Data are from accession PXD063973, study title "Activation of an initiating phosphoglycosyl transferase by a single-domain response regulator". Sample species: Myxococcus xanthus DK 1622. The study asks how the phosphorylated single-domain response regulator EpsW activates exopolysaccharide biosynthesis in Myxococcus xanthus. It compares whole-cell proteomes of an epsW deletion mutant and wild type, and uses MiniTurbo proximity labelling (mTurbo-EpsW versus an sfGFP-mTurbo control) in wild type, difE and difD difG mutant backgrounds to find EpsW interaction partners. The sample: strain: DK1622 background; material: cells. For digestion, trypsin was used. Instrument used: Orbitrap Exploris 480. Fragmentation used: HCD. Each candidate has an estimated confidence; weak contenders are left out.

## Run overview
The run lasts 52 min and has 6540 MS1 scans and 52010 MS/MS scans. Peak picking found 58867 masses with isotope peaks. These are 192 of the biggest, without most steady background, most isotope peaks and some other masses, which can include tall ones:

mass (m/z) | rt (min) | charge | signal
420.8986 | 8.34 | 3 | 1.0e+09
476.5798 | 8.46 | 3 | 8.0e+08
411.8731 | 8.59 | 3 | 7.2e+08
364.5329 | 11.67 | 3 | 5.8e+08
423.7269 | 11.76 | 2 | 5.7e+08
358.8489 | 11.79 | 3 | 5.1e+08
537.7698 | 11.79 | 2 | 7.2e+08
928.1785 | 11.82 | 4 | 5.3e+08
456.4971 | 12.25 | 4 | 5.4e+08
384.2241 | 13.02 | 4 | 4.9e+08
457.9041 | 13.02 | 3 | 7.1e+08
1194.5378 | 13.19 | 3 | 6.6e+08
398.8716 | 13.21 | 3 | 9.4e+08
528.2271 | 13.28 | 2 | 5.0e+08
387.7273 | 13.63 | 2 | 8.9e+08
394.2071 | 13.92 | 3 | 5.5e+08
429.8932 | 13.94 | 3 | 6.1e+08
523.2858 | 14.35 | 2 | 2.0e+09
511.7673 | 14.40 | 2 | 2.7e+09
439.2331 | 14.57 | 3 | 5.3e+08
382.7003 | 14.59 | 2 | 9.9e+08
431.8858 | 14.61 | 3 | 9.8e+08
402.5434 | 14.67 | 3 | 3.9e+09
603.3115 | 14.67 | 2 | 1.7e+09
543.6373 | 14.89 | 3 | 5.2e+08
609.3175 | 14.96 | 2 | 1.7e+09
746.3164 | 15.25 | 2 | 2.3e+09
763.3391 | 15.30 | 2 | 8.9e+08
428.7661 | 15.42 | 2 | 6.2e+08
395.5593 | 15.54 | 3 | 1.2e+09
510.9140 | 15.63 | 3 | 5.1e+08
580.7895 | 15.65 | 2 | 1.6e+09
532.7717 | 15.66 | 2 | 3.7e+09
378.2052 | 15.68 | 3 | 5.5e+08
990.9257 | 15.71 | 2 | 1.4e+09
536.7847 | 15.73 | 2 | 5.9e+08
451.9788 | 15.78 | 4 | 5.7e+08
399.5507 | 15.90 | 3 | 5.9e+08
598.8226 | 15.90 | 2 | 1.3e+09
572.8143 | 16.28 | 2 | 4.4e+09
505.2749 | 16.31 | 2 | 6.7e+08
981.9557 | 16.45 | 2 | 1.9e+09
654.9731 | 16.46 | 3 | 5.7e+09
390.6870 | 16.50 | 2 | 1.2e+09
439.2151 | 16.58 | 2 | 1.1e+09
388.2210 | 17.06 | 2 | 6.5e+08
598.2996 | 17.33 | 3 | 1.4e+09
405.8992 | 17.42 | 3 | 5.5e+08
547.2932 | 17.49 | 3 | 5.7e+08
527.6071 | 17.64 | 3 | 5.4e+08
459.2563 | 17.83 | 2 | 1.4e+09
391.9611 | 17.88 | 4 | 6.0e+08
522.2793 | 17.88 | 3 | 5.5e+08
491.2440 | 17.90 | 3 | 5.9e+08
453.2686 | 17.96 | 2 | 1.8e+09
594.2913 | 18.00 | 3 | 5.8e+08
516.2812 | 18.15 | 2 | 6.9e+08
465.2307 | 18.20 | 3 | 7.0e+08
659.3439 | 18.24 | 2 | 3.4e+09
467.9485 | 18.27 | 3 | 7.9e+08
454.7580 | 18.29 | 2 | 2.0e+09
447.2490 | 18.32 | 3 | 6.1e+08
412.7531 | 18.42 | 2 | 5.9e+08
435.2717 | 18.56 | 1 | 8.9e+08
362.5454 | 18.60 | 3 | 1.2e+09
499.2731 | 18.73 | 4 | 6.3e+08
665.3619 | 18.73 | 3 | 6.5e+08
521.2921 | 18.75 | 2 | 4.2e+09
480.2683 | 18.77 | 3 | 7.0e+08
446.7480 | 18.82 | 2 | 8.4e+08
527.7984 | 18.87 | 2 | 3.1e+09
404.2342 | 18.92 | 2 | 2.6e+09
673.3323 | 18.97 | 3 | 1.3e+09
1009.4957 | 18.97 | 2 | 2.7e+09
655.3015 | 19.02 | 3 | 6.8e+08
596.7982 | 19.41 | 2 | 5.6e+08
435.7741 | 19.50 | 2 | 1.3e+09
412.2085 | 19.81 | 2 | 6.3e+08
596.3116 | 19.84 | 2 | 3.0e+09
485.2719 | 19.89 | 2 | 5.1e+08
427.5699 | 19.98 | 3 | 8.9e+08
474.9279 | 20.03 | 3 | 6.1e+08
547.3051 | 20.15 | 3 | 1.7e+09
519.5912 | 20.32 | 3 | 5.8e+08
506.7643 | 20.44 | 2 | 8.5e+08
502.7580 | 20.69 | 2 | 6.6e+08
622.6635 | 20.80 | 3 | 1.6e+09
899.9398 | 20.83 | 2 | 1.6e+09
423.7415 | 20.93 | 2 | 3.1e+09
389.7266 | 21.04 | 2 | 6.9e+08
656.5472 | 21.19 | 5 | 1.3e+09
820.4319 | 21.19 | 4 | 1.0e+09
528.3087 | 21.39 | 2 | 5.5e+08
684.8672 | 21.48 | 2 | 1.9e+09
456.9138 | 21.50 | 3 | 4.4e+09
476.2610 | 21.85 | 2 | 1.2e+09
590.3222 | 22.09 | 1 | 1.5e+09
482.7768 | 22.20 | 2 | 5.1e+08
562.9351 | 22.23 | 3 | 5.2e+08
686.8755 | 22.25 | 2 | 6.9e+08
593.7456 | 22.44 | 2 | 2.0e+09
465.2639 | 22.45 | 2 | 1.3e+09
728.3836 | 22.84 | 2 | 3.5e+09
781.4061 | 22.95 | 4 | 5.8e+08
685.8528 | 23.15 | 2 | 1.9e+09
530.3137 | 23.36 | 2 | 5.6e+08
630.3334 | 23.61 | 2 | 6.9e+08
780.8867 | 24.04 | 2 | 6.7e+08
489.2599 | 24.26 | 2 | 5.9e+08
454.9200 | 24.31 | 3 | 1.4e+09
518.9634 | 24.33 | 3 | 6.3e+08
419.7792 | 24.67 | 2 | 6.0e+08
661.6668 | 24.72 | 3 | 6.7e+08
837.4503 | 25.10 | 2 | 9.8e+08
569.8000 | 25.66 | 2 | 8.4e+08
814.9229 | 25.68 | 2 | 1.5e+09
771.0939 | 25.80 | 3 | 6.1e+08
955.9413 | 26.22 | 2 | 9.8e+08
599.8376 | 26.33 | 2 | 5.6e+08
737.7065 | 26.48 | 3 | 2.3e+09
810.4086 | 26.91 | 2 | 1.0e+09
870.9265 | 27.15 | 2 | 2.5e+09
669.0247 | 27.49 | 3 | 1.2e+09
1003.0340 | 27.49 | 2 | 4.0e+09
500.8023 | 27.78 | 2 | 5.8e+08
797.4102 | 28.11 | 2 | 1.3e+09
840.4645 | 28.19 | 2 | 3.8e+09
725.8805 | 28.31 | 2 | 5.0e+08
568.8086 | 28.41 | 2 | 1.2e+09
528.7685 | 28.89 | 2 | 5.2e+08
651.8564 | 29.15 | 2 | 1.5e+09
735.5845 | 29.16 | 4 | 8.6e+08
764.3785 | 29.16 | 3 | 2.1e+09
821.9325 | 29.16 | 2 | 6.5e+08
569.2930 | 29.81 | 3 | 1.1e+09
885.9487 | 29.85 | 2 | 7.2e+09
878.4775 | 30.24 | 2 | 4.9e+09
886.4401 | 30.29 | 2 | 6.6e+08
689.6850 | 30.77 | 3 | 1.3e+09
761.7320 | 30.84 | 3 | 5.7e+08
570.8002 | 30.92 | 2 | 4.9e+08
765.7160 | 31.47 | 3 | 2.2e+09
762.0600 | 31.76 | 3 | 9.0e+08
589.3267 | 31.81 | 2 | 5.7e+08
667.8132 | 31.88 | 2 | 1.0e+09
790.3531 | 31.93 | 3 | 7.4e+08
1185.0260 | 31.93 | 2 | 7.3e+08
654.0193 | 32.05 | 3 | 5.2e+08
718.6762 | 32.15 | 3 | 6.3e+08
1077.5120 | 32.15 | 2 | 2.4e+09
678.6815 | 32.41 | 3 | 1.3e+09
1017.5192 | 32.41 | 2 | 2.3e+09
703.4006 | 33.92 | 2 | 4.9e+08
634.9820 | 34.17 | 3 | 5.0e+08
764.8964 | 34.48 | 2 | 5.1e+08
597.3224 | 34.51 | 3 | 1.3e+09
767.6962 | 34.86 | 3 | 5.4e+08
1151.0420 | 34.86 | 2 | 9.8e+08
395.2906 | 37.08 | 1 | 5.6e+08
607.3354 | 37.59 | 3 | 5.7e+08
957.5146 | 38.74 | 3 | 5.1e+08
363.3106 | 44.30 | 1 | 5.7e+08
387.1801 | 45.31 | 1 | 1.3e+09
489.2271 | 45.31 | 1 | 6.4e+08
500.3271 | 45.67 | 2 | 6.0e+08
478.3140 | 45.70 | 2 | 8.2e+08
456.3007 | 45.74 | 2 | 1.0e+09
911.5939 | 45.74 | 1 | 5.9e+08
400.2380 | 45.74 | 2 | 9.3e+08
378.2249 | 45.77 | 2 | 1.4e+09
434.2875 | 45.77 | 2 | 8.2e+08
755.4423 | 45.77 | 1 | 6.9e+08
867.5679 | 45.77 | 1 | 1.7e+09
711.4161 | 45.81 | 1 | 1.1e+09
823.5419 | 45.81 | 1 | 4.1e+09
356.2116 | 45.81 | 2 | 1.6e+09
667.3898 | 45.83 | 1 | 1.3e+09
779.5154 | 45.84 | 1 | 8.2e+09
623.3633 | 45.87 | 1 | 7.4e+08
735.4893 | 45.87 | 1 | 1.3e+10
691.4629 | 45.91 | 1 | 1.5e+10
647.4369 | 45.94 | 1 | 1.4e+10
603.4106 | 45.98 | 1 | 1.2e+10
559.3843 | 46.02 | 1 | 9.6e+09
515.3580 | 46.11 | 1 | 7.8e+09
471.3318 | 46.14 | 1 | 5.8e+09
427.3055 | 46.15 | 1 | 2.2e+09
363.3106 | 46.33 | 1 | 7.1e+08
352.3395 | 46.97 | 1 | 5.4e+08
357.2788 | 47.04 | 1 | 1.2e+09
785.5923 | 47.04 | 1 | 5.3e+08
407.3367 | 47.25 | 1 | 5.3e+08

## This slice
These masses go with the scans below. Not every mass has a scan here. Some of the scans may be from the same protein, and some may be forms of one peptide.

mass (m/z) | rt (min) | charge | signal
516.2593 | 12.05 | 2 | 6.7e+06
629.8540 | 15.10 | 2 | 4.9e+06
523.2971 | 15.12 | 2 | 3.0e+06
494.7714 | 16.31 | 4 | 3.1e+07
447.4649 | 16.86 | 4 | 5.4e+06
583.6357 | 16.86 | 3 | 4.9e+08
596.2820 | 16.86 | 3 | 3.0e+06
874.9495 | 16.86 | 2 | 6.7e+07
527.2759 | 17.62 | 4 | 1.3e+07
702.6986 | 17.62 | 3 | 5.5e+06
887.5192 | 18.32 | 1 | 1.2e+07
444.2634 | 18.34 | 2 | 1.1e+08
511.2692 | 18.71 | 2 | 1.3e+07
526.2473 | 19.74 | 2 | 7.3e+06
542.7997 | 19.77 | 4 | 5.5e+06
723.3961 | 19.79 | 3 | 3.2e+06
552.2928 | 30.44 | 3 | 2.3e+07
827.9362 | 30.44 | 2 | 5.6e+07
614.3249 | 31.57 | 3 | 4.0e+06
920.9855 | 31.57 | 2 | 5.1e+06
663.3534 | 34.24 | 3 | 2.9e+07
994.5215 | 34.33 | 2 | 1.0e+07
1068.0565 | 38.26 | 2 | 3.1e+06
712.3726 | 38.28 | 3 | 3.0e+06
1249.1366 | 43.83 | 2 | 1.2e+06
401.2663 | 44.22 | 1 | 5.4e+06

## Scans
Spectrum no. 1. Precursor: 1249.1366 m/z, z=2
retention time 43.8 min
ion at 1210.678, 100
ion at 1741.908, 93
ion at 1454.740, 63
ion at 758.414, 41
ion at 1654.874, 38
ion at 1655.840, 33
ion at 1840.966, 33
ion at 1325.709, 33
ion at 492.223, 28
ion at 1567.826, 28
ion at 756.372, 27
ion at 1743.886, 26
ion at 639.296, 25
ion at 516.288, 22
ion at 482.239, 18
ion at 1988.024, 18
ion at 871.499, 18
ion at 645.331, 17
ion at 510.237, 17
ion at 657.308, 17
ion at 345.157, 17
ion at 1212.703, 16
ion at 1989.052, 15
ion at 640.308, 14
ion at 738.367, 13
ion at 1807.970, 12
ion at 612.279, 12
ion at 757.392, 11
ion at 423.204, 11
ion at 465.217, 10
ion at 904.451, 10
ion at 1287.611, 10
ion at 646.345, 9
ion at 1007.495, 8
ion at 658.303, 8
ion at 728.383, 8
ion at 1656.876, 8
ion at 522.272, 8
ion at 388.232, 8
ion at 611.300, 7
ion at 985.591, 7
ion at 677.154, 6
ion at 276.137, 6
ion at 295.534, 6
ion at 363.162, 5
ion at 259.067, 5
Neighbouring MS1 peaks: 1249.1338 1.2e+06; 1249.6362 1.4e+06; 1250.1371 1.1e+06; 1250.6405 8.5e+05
Top hit: SFAGFFVSSIEDPELILEQNVR
Conf.: 99%
Matched peaks: {"388.232": "y3", "516.288": "y4", "645.331": "y5", "758.414": "y6", "871.499": "y7", "1210.678": "y10", "1325.709": "y11", "1454.740": "y12", "1567.826": "y13", "1654.874": "y14", "1741.908": "y15", "1840.966": "y16", "1988.024": "y17", "363.162": "b4", "510.237": "b5", "657.308": "b6", "756.372": "b7", "1287.611": "b12", "345.157": "b4-H2O", "492.223": "b5-H2O", "639.296": "b6-H2O", "738.367": "b7-H2O", "482.239": "a5", "423.204": "internal-FAGF"}

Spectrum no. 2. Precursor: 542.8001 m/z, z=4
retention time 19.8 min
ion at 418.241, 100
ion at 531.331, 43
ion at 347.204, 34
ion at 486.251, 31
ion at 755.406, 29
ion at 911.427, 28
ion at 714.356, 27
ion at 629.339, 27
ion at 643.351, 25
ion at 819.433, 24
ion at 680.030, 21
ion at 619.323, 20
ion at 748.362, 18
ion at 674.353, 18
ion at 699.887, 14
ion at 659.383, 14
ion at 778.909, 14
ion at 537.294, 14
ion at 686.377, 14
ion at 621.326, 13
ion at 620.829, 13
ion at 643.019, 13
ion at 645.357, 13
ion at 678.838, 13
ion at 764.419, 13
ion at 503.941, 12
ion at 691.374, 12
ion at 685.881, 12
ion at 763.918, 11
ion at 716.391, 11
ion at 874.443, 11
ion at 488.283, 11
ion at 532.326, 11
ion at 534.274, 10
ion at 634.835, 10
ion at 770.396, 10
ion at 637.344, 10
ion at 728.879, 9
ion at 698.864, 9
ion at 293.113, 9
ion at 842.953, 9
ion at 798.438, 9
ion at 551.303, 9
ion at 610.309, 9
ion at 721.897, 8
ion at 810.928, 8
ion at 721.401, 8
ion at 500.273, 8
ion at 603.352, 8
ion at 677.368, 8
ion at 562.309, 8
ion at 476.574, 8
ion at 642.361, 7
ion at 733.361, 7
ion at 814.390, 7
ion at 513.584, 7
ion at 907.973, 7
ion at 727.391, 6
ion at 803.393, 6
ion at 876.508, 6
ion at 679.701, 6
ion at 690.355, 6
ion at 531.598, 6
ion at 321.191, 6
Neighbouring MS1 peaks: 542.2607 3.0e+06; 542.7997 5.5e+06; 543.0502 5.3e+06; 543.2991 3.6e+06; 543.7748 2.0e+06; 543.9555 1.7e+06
Top hit: LQIEKDALARNEQQLATAR
Conf.: 99%
Matched peaks: {"347.204": "y3", "418.241": "y4", "531.331": "y5", "659.383": "y6", "629.339": "y11^2+", "685.881": "y12^2+", "721.401": "y13^2+", "778.909": "y14^2+", "842.953": "y15^2+", "562.309": "y15^3+", "643.019": "y17^3+", "727.391": "b6", "798.438": "b7", "691.374": "b12^2+", "755.406": "b13^2+", "503.941": "b13^3+", "819.433": "b14^2+", "642.361": "y6-NH3", "321.191": "y6-H2O^2+", "620.829": "y11-NH3^2+", "677.368": "y12-NH3^2+", "770.396": "y14-NH3^2+", "810.928": "b14-NH3^2+", "621.326": "y11-NH3^2+ 13C", "643.351": "y17^3+ 13C", "686.377": "y12^2+ 13C", "721.897": "y13^2+ 13C"}
Probably mixed in: TAYEMALER/2 at m/z 542.26, with y4 488.283, y5 619.323, y6 748.362, y7 911.427

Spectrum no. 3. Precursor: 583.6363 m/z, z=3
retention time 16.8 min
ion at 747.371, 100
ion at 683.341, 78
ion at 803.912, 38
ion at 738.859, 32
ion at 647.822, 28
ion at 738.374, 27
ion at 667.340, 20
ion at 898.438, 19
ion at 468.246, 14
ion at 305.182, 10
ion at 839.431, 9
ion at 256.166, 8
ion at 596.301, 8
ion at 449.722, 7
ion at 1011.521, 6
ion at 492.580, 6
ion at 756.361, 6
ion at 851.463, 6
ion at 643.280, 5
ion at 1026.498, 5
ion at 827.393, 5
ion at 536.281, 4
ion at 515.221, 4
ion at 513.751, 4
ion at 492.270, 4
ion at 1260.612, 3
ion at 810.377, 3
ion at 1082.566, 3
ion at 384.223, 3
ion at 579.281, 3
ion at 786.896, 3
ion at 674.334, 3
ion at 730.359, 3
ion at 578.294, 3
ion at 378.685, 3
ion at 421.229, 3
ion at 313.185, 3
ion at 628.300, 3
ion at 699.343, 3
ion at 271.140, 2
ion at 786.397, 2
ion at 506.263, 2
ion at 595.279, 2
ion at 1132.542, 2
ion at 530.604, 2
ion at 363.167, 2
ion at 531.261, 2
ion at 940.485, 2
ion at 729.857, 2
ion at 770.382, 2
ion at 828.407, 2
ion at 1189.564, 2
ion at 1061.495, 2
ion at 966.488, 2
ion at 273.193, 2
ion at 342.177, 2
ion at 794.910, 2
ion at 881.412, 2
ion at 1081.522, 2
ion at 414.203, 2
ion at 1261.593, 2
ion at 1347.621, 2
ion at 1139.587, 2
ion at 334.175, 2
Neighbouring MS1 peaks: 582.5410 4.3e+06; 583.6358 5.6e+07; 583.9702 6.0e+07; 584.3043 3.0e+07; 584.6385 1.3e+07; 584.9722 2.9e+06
Top hit: AAIQAGRDDLAAQYASK
Conf.: 99%
Matched peaks: {"305.182": "y3", "468.246": "y4", "596.301": "y5", "667.340": "y6", "334.175": "y6^2+", "738.374": "y7", "851.463": "y8", "966.488": "y9", "1081.522": "y10", "647.822": "y12^2+", "683.341": "y13^2+", "747.371": "y14^2+", "803.912": "y15^2+", "536.281": "y15^3+", "839.431": "y16^2+", "256.166": "b3", "384.223": "b4", "898.438": "b9", "449.722": "b9^2+", "1011.521": "b10", "506.263": "b10^2+", "1082.566": "b11", "578.294": "y5-H2O", "579.281": "y5-NH3", "674.334": "y13-H2O^2+", "738.859": "y14-NH3^2+", "794.910": "y15-H2O^2+", "881.412": "b9-NH3", "271.140": "internal-AAQ", "313.185": "internal-AIQ", "363.167": "internal-AQY"}

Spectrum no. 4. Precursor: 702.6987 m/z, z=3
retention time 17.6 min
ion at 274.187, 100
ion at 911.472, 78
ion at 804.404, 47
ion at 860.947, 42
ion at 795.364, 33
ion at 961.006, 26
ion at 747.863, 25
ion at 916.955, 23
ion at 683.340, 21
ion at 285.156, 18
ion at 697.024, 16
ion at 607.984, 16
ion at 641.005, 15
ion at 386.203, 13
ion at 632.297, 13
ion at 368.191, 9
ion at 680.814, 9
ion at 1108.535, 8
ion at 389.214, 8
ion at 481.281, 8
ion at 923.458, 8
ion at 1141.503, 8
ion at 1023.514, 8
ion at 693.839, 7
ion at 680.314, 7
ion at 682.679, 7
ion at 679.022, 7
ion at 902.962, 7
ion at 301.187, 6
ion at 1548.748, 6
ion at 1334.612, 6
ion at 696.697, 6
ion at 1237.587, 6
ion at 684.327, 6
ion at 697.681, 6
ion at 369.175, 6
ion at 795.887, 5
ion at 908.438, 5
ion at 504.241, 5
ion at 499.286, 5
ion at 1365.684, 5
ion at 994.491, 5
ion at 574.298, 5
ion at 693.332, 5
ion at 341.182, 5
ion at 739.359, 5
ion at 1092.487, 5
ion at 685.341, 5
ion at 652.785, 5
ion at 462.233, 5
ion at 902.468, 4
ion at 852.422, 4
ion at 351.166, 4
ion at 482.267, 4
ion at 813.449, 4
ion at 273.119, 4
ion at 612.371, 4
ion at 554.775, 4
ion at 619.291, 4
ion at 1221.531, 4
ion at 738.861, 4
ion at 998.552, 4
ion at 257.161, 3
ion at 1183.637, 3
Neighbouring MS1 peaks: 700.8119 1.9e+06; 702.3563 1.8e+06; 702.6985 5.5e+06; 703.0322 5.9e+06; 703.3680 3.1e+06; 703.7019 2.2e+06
Top hit: ANVTLLEKENAKYQDDVR
Conf.: 99%
Matched peaks: {"274.187": "y2", "389.214": "y3", "504.241": "y4", "632.297": "y5", "795.364": "y6", "923.458": "y7", "462.233": "y7^2+", "994.491": "y8", "1108.535": "y9", "554.775": "y9^2+", "1237.587": "y10", "619.291": "y10^2+", "1365.684": "y11", "683.340": "y11^2+", "747.863": "y12^2+", "804.404": "y13^2+", "860.947": "y14^2+", "911.472": "y15^2+", "607.984": "y15^3+", "961.006": "y16^2+", "641.005": "y16^3+", "679.022": "y17^3+", "285.156": "b3", "386.203": "b4", "499.286": "b5", "612.371": "b6", "998.552": "b9", "1183.637": "b11", "916.955": "b16^2+", "738.861": "y12-H2O^2+", "795.887": "y13-NH3^2+", "902.468": "y15-H2O^2+", "902.962": "y15-NH3^2+", "368.191": "b4-H2O", "369.175": "b4-NH3", "481.281": "b5-H2O", "908.438": "b16-NH3^2+", "257.161": "a3", "696.697": "parent-H2O^3+", "697.024": "parent-NH3^3+", "739.359": "y12-H2O^2+ 13C"}

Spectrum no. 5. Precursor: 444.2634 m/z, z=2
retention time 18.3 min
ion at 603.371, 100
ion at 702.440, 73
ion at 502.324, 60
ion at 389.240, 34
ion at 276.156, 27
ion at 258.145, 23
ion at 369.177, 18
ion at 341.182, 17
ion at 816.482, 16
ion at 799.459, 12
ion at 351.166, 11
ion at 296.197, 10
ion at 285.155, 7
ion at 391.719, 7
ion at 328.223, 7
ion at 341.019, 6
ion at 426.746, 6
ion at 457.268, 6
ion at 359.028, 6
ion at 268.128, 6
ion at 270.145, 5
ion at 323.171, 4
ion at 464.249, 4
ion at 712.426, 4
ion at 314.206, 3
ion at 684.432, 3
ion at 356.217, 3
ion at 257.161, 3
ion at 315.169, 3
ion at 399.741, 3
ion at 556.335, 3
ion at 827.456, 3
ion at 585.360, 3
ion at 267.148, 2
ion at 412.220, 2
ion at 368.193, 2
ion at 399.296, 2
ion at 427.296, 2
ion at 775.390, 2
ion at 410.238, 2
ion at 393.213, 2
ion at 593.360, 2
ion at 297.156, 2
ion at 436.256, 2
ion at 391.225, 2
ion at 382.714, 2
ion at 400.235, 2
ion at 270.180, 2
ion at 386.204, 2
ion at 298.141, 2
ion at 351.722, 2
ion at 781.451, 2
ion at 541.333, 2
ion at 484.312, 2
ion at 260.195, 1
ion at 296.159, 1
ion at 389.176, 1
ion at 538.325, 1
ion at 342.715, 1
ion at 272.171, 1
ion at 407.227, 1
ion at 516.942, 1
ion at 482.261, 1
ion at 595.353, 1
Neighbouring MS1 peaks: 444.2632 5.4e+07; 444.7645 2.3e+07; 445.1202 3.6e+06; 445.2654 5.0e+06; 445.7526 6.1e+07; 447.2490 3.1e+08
Relative to scan 4, this peptide measures about 1218.56 Da lighter. Recurring here: that scan's b3 and b4. Shifted by that mass, divided by the ion's charge: scan 4's y16^2+ to 351.722 (y6^2+ here).
Top hit: ANVTLLEK
Conf.: 99%
Matched peaks: {"276.156": "y2", "389.240": "y3", "502.324": "y4", "603.371": "y5", "702.440": "y6", "351.722": "y6^2+", "816.482": "y7", "285.155": "b3", "386.204": "b4", "258.145": "y2-H2O", "484.312": "y4-H2O", "585.360": "y5-H2O", "684.432": "y6-H2O", "342.715": "y6-H2O^2+", "799.459": "y7-NH3", "399.741": "y7-H2O^2+", "400.235": "y7-NH3^2+", "267.148": "b3-H2O", "268.128": "b3-NH3", "368.193": "b4-H2O", "369.177": "b4-NH3", "482.261": "b5-NH3", "257.161": "a3", "296.197": "internal-VTL-H2O", "314.206": "internal-VTL", "328.223": "internal-TLL", "356.217": "internal-LLE", "457.268": "internal-TLLE"}

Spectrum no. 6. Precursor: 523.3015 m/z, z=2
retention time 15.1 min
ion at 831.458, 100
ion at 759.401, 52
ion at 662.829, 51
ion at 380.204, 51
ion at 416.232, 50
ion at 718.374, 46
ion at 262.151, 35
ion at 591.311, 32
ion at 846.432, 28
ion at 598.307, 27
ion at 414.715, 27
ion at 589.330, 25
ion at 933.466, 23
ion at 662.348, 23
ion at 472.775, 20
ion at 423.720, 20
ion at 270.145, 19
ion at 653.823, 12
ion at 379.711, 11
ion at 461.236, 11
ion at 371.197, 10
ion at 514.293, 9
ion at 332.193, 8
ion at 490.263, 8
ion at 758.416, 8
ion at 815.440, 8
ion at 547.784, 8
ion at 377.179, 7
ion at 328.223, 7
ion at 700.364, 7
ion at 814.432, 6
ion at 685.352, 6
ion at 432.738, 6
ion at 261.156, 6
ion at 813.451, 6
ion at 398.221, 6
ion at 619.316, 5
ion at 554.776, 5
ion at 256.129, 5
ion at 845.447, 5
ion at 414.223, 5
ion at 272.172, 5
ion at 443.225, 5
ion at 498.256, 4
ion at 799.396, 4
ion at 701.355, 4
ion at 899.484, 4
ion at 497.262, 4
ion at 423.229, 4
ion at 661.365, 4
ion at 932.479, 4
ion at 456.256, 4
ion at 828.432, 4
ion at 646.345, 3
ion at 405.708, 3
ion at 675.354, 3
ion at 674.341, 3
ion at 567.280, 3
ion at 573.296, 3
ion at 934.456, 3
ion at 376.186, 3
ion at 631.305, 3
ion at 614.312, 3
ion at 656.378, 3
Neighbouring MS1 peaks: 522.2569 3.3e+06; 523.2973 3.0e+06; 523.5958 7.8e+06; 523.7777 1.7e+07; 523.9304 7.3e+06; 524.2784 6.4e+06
Top hit: TLLEKENAK
Conf.: 90%
Matched peaks: {"332.193": "y3", "461.236": "y4", "589.330": "y5", "718.374": "y6", "831.458": "y7", "416.232": "y7^2+", "472.775": "y8^2+", "328.223": "b3", "899.484": "b8", "443.225": "y4-H2O", "700.364": "y6-H2O", "813.451": "y7-H2O", "814.432": "y7-NH3", "514.293": "parent-H2O^2+"}

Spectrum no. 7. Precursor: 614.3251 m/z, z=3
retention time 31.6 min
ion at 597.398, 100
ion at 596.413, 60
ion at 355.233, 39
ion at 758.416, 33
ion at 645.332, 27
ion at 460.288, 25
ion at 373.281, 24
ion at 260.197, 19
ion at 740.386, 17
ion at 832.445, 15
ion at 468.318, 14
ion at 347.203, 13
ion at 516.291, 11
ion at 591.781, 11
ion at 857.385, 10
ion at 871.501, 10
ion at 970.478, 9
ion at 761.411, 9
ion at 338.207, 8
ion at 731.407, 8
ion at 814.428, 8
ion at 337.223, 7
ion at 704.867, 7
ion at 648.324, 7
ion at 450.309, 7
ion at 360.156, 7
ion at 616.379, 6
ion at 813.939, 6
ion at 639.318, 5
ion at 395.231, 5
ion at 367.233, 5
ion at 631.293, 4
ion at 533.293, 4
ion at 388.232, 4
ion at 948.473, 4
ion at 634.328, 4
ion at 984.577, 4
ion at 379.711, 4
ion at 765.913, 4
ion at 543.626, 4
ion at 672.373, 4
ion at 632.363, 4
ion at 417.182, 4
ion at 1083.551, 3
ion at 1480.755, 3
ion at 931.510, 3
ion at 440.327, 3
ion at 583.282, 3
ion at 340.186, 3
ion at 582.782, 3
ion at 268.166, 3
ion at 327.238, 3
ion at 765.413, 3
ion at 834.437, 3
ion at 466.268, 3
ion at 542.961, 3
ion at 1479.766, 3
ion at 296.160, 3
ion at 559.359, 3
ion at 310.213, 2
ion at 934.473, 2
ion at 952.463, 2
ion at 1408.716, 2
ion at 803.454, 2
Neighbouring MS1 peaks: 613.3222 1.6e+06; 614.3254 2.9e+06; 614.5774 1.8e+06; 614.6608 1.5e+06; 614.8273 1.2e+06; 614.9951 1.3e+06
Relative to scan 1, the neutral mass is about 656.31 Da lighter. The peaks in common include scan 1's y3, y4, y5, y6 and y7. Shifted by that mass: scan 1's b12 to 631.293 (b6 here).
Top hit: VSSIEDPELILEQNVR
Conf.: 90%
Matched peaks: {"388.232": "y3", "516.291": "y4", "645.332": "y5", "758.416": "y6", "379.711": "y6^2+", "871.501": "y7", "984.577": "y8", "631.293": "b6", "857.385": "b8", "970.478": "b9", "1083.551": "b10", "952.463": "b9-H2O"}

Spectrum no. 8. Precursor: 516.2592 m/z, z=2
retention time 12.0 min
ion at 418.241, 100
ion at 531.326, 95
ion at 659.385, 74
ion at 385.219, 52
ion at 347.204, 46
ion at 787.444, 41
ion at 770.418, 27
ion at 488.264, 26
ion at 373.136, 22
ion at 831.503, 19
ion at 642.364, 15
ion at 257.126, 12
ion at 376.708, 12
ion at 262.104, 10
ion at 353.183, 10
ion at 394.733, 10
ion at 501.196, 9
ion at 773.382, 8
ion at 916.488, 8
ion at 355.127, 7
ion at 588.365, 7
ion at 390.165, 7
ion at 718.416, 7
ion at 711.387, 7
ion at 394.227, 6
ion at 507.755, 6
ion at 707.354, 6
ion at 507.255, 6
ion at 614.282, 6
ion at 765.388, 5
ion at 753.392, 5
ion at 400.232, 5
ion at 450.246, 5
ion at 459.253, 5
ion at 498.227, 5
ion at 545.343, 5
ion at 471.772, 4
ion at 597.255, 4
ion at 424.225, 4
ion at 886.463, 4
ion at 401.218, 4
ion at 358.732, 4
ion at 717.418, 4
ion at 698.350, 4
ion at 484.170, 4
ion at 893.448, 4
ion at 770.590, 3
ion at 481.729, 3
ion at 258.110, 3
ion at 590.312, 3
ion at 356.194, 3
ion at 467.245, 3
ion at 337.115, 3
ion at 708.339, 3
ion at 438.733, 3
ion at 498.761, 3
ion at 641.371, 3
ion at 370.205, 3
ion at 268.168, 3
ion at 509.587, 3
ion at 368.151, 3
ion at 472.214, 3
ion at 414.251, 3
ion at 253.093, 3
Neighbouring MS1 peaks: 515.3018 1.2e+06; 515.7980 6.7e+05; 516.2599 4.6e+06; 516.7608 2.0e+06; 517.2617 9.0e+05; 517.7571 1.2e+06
Against scan 2, the neutral mass is about 1136.67 Da lighter. Recurring here: scan 2's y3, y4, y5 and y6.
Top hit: N[Deamidated]EQQLATAR
Conf.: 99%
Matched peaks: {"347.204": "y3", "418.241": "y4", "531.326": "y5", "659.385": "y6", "787.444": "y7", "394.227": "y7^2+", "916.488": "y8", "373.136": "b3", "501.196": "b4", "614.282": "b5", "400.232": "y4-H2O", "401.218": "y4-NH3", "641.371": "y6-H2O", "642.364": "y6-NH3", "770.418": "y7-NH3", "385.219": "y7-H2O^2+", "355.127": "b3-H2O", "484.170": "b4-NH3", "597.255": "b5-NH3", "507.255": "parent-H2O^2+", "257.126": "internal-QQ", "258.110": "internal-EQ", "507.755": "parent-H2O^2+ 13C"}

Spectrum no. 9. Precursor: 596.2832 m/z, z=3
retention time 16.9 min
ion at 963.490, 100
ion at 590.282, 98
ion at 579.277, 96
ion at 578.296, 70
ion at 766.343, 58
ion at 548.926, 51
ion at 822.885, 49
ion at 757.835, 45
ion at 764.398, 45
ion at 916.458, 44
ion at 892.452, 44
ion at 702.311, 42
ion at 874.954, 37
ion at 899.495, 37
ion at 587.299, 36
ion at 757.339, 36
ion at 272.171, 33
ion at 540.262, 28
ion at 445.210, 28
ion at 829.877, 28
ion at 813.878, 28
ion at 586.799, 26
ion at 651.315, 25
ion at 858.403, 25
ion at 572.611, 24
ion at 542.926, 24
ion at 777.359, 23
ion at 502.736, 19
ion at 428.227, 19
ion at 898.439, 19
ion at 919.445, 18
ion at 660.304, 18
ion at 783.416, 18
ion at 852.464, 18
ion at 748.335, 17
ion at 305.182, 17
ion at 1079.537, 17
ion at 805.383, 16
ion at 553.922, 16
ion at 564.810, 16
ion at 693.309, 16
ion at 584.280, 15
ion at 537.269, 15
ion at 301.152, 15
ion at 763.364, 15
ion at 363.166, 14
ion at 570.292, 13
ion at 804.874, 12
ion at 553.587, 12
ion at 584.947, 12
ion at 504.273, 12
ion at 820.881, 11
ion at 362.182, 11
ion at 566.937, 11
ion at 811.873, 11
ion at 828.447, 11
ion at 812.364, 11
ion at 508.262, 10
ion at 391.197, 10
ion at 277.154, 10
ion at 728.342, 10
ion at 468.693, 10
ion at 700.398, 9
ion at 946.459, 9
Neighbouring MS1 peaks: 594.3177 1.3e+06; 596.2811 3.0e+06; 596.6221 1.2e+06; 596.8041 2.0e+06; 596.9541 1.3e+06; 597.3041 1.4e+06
Relative to scan 3, this peptide measures about 37.94 Da heavier. The peaks in common include scan 3's y3. Shifted by that mass, divided by the ion's charge: scan 3's b9^2+ to 468.693, y13^2+ to 702.311, y14^2+ to 766.343, y15^2+ to 822.885, y15^3+ to 548.926.
Top hit: AAIQAGRDDLAAQYASK and a calcium ion in place of two protons (+37.947 Da), position not fixed by the fragments
Conf.: 90%
Matched peaks: {"305.182": "y3", "702.311": "y13^2+", "766.343": "y14^2+", "822.885": "y15^2+", "548.926": "y15^3+", "858.403": "y16^2+", "783.416": "b8", "468.693": "b9^2+", "660.304": "b13^2+", "777.359": "b15^2+", "820.881": "b16^2+", "578.296": "y5-H2O", "579.277": "y5-NH3", "693.309": "y13-H2O^2+", "757.339": "y14-H2O^2+", "757.835": "y14-NH3^2+", "813.878": "y15-H2O^2+", "811.873": "b16-H2O^2+", "812.364": "b16-NH3^2+", "590.282": "parent-H2O^3+", "363.166": "internal-AQY"}

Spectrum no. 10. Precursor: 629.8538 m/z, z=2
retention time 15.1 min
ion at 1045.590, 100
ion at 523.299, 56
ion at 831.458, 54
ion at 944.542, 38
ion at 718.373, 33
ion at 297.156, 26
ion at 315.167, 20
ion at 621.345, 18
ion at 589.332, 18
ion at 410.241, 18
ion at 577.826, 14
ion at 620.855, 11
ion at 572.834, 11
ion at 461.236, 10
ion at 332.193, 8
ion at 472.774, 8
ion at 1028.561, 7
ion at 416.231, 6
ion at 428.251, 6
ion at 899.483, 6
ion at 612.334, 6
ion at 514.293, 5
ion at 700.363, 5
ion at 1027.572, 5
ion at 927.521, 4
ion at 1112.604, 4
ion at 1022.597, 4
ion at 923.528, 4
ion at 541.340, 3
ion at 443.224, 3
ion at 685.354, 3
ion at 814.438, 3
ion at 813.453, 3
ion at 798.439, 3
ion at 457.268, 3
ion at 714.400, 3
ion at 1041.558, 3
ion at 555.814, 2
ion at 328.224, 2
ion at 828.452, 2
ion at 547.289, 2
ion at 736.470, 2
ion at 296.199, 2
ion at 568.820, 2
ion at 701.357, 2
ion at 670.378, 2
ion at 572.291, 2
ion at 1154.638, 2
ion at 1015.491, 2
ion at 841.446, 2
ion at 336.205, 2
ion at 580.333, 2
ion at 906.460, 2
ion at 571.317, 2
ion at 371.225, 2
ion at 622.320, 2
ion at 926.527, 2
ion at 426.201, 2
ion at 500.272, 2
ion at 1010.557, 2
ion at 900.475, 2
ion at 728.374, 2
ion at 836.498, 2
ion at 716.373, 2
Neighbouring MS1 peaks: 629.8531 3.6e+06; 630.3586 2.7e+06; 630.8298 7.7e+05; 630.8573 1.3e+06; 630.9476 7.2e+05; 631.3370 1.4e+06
Relative to scan 6, this peptide measures about 213.10 Da heavier. The two peak together, so the shorter may have broken off the longer in the ion source. Recurring here: that scan's y3, y4, y5, y6, y7, y7^2+ and y8^2+. Shifted by that mass: that scan's b3 to 541.340 (b5 here), b8 to 1112.604 (b10 here).
Top hit: NVTLLEKENAK
Conf.: 99%
Matched peaks: {"332.193": "y3", "461.236": "y4", "589.332": "y5", "718.373": "y6", "831.458": "y7", "416.231": "y7^2+", "944.542": "y8", "472.774": "y8^2+", "1045.590": "y9", "523.299": "y9^2+", "572.834": "y10^2+", "315.167": "b3", "428.251": "b4", "541.340": "b5", "670.378": "b6", "927.521": "b8", "1041.558": "b9", "1112.604": "b10", "443.224": "y4-H2O", "571.317": "y5-H2O", "700.363": "y6-H2O", "813.453": "y7-H2O", "814.438": "y7-NH3", "926.527": "y8-H2O", "1027.572": "y9-H2O", "1028.561": "y9-NH3", "514.293": "y9-H2O^2+", "297.156": "b3-H2O", "410.241": "b4-H2O", "620.855": "parent-H2O^2+", "621.345": "parent-NH3^2+", "328.224": "internal-TLL", "457.268": "internal-TLLE", "500.272": "internal-LEKE"}

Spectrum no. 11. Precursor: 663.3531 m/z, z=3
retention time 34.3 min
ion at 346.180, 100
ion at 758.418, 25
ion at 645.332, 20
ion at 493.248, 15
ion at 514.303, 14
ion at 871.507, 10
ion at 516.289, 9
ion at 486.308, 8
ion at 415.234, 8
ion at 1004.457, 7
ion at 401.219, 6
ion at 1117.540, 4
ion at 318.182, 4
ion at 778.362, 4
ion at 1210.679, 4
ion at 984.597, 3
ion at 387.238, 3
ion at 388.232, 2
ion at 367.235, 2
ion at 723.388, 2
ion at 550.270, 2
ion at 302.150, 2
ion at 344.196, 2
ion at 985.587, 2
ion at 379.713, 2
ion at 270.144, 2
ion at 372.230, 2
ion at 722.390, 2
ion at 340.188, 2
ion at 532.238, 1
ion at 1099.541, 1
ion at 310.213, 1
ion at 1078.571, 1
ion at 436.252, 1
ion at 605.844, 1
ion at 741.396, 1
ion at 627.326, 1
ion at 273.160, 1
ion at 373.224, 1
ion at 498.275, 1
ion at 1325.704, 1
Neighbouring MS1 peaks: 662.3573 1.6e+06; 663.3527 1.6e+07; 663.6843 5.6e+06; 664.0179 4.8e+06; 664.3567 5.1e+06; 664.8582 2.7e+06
Relative to scan 7, this peptide measures about 147.08 Da heavier. Shared peaks include scan 7's y3, y4, y5, y6, y6^2+, y7 and y8. Moved by the same mass: scan 7's b6 to 778.362 (b7 here), b8 to 1004.457 (b9 here), b9 to 1117.540 (b10 here).
Top hit: FVSSIEDPELILEQNVR
Conf.: 90%
Matched peaks: {"388.232": "y3", "516.289": "y4", "645.332": "y5", "758.418": "y6", "379.713": "y6^2+", "871.507": "y7", "436.252": "y7^2+", "984.597": "y8", "1210.679": "y10", "605.844": "y10^2+", "1325.704": "y11", "778.362": "b7", "1004.457": "b9", "1117.540": "b10", "498.275": "y4-H2O", "627.326": "y5-H2O", "741.396": "y6-NH3", "1099.541": "b10-H2O", "340.188": "internal-PEL"}

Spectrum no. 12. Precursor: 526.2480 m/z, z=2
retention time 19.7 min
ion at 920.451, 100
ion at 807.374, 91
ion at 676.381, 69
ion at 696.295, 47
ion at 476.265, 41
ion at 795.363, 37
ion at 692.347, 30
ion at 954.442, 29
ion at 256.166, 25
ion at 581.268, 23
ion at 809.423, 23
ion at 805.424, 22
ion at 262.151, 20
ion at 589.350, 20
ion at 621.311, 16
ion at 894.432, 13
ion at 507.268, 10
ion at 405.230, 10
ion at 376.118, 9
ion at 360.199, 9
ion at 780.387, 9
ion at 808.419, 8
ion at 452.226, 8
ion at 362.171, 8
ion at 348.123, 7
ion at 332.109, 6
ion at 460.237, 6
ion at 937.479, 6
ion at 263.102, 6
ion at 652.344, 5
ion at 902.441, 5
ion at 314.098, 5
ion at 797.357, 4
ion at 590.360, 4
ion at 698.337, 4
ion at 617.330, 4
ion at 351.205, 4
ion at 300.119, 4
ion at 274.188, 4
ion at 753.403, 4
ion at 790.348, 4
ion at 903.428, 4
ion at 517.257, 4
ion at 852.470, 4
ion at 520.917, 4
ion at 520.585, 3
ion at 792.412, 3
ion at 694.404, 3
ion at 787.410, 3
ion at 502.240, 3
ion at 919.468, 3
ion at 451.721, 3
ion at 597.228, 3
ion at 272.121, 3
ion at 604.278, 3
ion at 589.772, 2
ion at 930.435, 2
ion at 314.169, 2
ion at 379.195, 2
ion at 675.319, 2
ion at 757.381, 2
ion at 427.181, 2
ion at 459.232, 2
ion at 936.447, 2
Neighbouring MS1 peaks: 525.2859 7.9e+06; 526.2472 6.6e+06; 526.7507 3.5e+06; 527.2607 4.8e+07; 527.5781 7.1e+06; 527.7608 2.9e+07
Top hit: MN[Deamidated]ESIAMVR
Conf.: 99%
Matched peaks: {"274.188": "y2", "405.230": "y3", "476.265": "y4", "589.350": "y5", "676.381": "y6", "805.424": "y7", "920.451": "y8", "376.118": "b3", "787.410": "y7-H2O", "902.441": "y8-H2O", "903.428": "y8-NH3", "451.721": "y8-H2O^2+", "348.123": "a3", "314.098": "internal-N[Deamidated]ES-H2O", "332.109": "internal-N[Deamidated]ES"}

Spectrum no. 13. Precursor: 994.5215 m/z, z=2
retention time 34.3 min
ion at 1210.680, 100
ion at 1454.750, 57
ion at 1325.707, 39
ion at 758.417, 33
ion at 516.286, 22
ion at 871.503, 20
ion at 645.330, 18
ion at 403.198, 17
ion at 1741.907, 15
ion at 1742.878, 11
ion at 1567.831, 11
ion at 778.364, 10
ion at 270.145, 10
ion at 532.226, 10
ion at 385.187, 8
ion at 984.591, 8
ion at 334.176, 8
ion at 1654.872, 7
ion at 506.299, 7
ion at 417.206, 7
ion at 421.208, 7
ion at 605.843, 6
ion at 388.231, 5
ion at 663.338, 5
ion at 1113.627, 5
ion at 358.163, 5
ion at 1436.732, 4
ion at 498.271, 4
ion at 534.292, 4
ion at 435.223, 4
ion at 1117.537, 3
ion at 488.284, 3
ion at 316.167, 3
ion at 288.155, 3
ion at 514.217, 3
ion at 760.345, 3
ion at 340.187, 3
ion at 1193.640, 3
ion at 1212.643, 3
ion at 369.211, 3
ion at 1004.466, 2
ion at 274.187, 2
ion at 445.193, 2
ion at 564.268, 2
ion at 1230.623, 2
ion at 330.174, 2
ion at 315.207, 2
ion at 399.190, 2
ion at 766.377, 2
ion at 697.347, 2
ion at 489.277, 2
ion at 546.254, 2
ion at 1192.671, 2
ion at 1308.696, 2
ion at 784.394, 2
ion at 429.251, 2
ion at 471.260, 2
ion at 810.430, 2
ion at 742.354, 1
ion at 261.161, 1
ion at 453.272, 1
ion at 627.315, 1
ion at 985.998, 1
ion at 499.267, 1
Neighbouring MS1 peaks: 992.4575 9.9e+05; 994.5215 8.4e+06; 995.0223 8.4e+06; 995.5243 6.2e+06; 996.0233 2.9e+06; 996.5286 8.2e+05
Same neutral mass as scan 11, in a different charge state and at about the same time. Shared peaks include that scan's y4, y5, y6, y7, y8, y10, y10^2+ and y11.
Top hit: FVSSIEDPELILEQNVR
Conf.: 99%
Matched peaks: {"274.187": "y2", "388.231": "y3", "516.286": "y4", "645.330": "y5", "758.417": "y6", "871.503": "y7", "984.591": "y8", "1113.627": "y9", "1210.680": "y10", "605.843": "y10^2+", "1325.707": "y11", "1454.750": "y12", "1567.831": "y13", "1654.872": "y14", "1741.907": "y15", "334.176": "b3", "421.208": "b4", "534.292": "b5", "663.338": "b6", "778.364": "b7", "1004.466": "b9", "1117.537": "b10", "1230.623": "b11", "499.267": "y4-NH3", "627.315": "y5-H2O", "1192.671": "y10-H2O", "1193.640": "y10-NH3", "1308.696": "y11-NH3", "1436.732": "y12-H2O", "316.167": "b3-H2O", "403.198": "b4-H2O", "760.345": "b7-H2O", "506.299": "a5", "985.998": "parent-NH3^2+", "270.145": "internal-SSI-H2O", "288.155": "internal-SSI", "340.187": "internal-PEL", "358.163": "internal-IED", "445.193": "internal-SIED", "453.272": "internal-PELI"}

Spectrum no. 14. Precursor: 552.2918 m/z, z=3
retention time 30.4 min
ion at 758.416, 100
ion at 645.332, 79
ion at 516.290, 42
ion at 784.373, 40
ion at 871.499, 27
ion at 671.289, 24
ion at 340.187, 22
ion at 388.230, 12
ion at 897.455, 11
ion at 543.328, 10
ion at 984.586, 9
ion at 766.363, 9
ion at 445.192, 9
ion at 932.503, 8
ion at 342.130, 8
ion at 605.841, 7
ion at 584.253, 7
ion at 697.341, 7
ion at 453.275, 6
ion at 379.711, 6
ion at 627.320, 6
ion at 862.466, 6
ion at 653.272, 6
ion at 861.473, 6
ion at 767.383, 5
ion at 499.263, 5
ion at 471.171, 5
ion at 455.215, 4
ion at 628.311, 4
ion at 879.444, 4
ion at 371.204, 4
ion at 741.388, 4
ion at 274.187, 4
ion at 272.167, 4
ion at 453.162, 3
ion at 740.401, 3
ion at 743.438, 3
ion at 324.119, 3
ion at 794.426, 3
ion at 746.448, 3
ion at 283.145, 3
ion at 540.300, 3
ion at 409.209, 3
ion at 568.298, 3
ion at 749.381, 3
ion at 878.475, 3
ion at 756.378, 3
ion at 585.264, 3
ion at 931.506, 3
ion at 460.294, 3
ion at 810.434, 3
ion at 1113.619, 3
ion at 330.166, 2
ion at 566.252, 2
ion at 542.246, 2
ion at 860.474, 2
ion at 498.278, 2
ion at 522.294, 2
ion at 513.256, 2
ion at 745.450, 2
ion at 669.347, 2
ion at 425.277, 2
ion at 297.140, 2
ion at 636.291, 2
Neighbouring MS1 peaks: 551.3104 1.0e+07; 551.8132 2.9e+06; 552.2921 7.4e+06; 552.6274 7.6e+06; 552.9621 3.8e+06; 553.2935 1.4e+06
Against scan 7, this peptide measures about 186.10 Da lighter. Shared peaks include scan 7's y3, y4, y5, y6, y6^2+, y7 and y8. Shifted by that mass: scan 7's b6 to 445.192 (b4 here), b8 to 671.289 (b6 here), b9 to 784.373 (b7 here), b10 to 897.455 (b8 here).
Top hit: SIEDPELILEQNVR
Conf.: 99%
Matched peaks: {"274.187": "y2", "388.230": "y3", "516.290": "y4", "645.332": "y5", "758.416": "y6", "379.711": "y6^2+", "871.499": "y7", "984.586": "y8", "1113.619": "y9", "605.841": "y10^2+", "330.166": "b3", "445.192": "b4", "542.246": "b5", "671.289": "b6", "784.373": "b7", "897.455": "b8", "371.204": "y3-NH3", "498.278": "y4-H2O", "499.263": "y4-NH3", "627.320": "y5-H2O", "628.311": "y5-NH3", "740.401": "y6-H2O", "741.388": "y6-NH3", "653.272": "b6-H2O", "766.363": "b7-H2O", "879.444": "b8-H2O", "756.378": "a7", "324.119": "internal-EDP-H2O", "340.187": "internal-PEL", "342.130": "internal-EDP", "453.275": "internal-PELI", "455.215": "internal-IEDP", "471.171": "internal-EDPE"}

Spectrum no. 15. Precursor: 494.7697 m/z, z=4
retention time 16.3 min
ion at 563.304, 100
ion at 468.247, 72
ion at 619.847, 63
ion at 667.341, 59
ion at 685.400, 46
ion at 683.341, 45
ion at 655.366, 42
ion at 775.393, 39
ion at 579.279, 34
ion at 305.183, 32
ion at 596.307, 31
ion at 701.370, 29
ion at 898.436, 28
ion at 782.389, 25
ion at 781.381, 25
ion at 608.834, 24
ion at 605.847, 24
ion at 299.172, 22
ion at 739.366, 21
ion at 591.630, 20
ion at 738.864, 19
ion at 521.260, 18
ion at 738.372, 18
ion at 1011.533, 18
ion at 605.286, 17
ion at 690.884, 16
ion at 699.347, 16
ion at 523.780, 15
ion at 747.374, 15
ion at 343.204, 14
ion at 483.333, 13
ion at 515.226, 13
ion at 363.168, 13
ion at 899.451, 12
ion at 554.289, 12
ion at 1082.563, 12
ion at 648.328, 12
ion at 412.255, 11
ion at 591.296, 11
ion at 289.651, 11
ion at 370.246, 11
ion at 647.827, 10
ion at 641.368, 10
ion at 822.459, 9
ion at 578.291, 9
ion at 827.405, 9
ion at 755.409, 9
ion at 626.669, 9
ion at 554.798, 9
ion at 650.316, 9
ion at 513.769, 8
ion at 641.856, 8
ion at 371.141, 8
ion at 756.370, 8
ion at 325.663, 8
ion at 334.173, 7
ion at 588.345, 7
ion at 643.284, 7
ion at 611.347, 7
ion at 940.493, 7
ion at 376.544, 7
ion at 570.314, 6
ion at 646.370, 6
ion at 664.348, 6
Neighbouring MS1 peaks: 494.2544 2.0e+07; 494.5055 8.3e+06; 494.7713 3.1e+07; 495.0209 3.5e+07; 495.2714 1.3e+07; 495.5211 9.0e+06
Against scan 3, the neutral mass is about 227.16 Da heavier. Recurring here: that scan's y4, y5, y6, y6^2+, y7, y12^2+, y13^2+ and y14^2+. Moved by the same mass, divided by the ion's charge: scan 3's b3 to 483.333 (b5 here), b9^2+ to 563.304 (b11^2+ here), b10^2+ to 619.847 (b12^2+ here).
Top hit: VKAAIQAGRDDLAAQYASK
Conf.: 99%
Matched peaks: {"305.183": "y3", "468.247": "y4", "596.307": "y5", "667.341": "y6", "334.173": "y6^2+", "738.372": "y7", "647.827": "y12^2+", "683.341": "y13^2+", "747.374": "y14^2+", "370.246": "b4", "483.333": "b5", "563.304": "b11^2+", "619.847": "b12^2+", "655.366": "b13^2+", "690.884": "b14^2+", "578.291": "y5-H2O", "579.279": "y5-NH3", "289.651": "y5-H2O^2+", "650.316": "y6-NH3", "325.663": "y6-NH3^2+", "738.864": "y14-NH3^2+", "554.798": "b11-NH3^2+", "646.370": "b13-H2O^2+", "363.168": "internal-AQY", "648.328": "y12^2+ 13C", "739.366": "y14-NH3^2+ 13C"}

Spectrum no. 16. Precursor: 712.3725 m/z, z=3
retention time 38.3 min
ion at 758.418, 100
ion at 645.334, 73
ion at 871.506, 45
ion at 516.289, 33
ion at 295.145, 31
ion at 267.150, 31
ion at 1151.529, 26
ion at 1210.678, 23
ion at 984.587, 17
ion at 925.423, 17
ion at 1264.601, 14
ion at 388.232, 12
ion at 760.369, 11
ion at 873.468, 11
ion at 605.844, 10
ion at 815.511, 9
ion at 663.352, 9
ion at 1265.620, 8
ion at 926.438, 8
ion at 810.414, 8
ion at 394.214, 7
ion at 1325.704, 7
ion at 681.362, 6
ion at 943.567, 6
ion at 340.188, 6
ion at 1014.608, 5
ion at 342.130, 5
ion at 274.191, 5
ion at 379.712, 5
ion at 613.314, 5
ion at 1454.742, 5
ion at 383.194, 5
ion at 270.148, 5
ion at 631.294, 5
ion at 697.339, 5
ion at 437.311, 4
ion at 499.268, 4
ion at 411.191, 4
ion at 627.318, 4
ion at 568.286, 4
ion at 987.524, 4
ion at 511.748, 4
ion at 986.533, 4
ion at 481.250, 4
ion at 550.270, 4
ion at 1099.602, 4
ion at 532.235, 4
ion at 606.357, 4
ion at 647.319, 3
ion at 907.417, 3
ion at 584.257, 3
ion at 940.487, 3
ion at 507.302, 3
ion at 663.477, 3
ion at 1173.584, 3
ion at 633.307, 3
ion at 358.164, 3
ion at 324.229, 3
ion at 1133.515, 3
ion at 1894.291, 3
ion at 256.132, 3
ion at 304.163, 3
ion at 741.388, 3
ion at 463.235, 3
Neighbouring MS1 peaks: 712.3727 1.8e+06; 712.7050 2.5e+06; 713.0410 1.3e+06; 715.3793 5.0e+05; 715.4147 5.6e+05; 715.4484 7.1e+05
Compared with scan 11, the neutral mass is about 147.06 Da heavier. The peaks in common include that scan's y5, y6, y6^2+, y7, y8, y10, y10^2+ and y11. Shifted by that mass: scan 11's b7 to 925.423 (b8 here), b9 to 1151.529 (b10 here), b10 to 1264.601 (b11 here).
Top hit: FFVSSIEDPELILEQNVR
Conf.: 99%
Matched peaks: {"274.191": "y2", "388.232": "y3", "516.289": "y4", "645.334": "y5", "758.418": "y6", "379.712": "y6^2+", "871.506": "y7", "984.587": "y8", "1210.678": "y10", "605.844": "y10^2+", "1325.704": "y11", "663.352": "y11^2+", "1454.742": "y12", "295.145": "b2", "394.214": "b3", "481.250": "b4", "568.286": "b5", "681.362": "b6", "810.414": "b7", "925.423": "b8", "1151.529": "b10", "1264.601": "b11", "499.268": "y4-NH3", "627.318": "y5-H2O", "741.388": "y6-NH3", "463.235": "b4-H2O", "550.270": "b5-H2O", "907.417": "b8-H2O", "1133.515": "b10-H2O", "267.150": "a2", "340.188": "internal-PEL", "342.130": "internal-EDP", "358.164": "internal-IED"}

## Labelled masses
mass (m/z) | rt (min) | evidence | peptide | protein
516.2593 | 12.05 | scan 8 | N[Deamidated]EQQLATAR | PspA/IM30 family protein (Q1D0I2)
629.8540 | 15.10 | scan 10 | NVTLLEKENAK | PspA/IM30 family protein (Q1D0I2)
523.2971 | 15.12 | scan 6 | TLLEKENAK | PspA/IM30 family protein (Q1D0I2)
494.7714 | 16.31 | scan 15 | VKAAIQAGRDDLAAQYASK | PspA/IM30 family protein (Q1D0I2)
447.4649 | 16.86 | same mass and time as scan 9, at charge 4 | AAIQAGRDDLAAQYASK with a calcium ion in place of two protons (+37.947 Da); the site is not settled | PspA/IM30 family protein (Q1D0I2)
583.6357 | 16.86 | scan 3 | AAIQAGRDDLAAQYASK | PspA/IM30 family protein (Q1D0I2)
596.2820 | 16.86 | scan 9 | AAIQAGRDDLAAQYASK with a calcium ion in place of two protons (+37.947 Da); the site is not settled | PspA/IM30 family protein (Q1D0I2)
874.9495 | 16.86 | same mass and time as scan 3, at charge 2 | AAIQAGRDDLAAQYASK | PspA/IM30 family protein (Q1D0I2)
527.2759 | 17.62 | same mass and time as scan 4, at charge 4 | ANVTLLEKENAKYQDDVR | PspA/IM30 family protein (Q1D0I2)
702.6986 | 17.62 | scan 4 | ANVTLLEKENAKYQDDVR | PspA/IM30 family protein (Q1D0I2)
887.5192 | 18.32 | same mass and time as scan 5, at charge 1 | ANVTLLEK | PspA/IM30 family protein (Q1D0I2)
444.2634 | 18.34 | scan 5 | ANVTLLEK | PspA/IM30 family protein (Q1D0I2)
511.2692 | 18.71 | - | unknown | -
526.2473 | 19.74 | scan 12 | MN[Deamidated]ESIAMVR | PspA/IM30 family protein (Q1D0I2)
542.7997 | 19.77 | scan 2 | LQIEKDALARNEQQLATAR | PspA/IM30 family protein (Q1D0I2)
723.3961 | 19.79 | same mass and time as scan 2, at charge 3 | LQIEKDALARNEQQLATAR | PspA/IM30 family protein (Q1D0I2)
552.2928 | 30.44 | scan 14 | SIEDPELILEQNVR | PspA/IM30 family protein (Q1D0I2)
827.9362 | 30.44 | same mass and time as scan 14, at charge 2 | SIEDPELILEQNVR | PspA/IM30 family protein (Q1D0I2)
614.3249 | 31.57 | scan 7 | VSSIEDPELILEQNVR | PspA/IM30 family protein (Q1D0I2)
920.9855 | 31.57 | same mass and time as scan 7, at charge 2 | VSSIEDPELILEQNVR | PspA/IM30 family protein (Q1D0I2)
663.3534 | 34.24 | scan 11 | FVSSIEDPELILEQNVR | PspA/IM30 family protein (Q1D0I2)
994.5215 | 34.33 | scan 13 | FVSSIEDPELILEQNVR | PspA/IM30 family protein (Q1D0I2)
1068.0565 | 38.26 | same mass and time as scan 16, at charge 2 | FFVSSIEDPELILEQNVR | PspA/IM30 family protein (Q1D0I2)
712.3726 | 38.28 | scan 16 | FFVSSIEDPELILEQNVR | PspA/IM30 family protein (Q1D0I2)
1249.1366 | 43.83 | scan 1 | SFAGFFVSSIEDPELILEQNVR | PspA/IM30 family protein (Q1D0I2)
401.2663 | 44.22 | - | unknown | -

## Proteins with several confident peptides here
- Scans 1, 2, 3, 4, 5, 6, 7, 8, 9, 10, 11, 12, 13, 14, 15 and 16: 14 peptides of PspA/IM30 family protein (MXAN_5703, Q1D0I2). These scans cover residues 11-32, 41-67 and 73-110 of its 245 residues.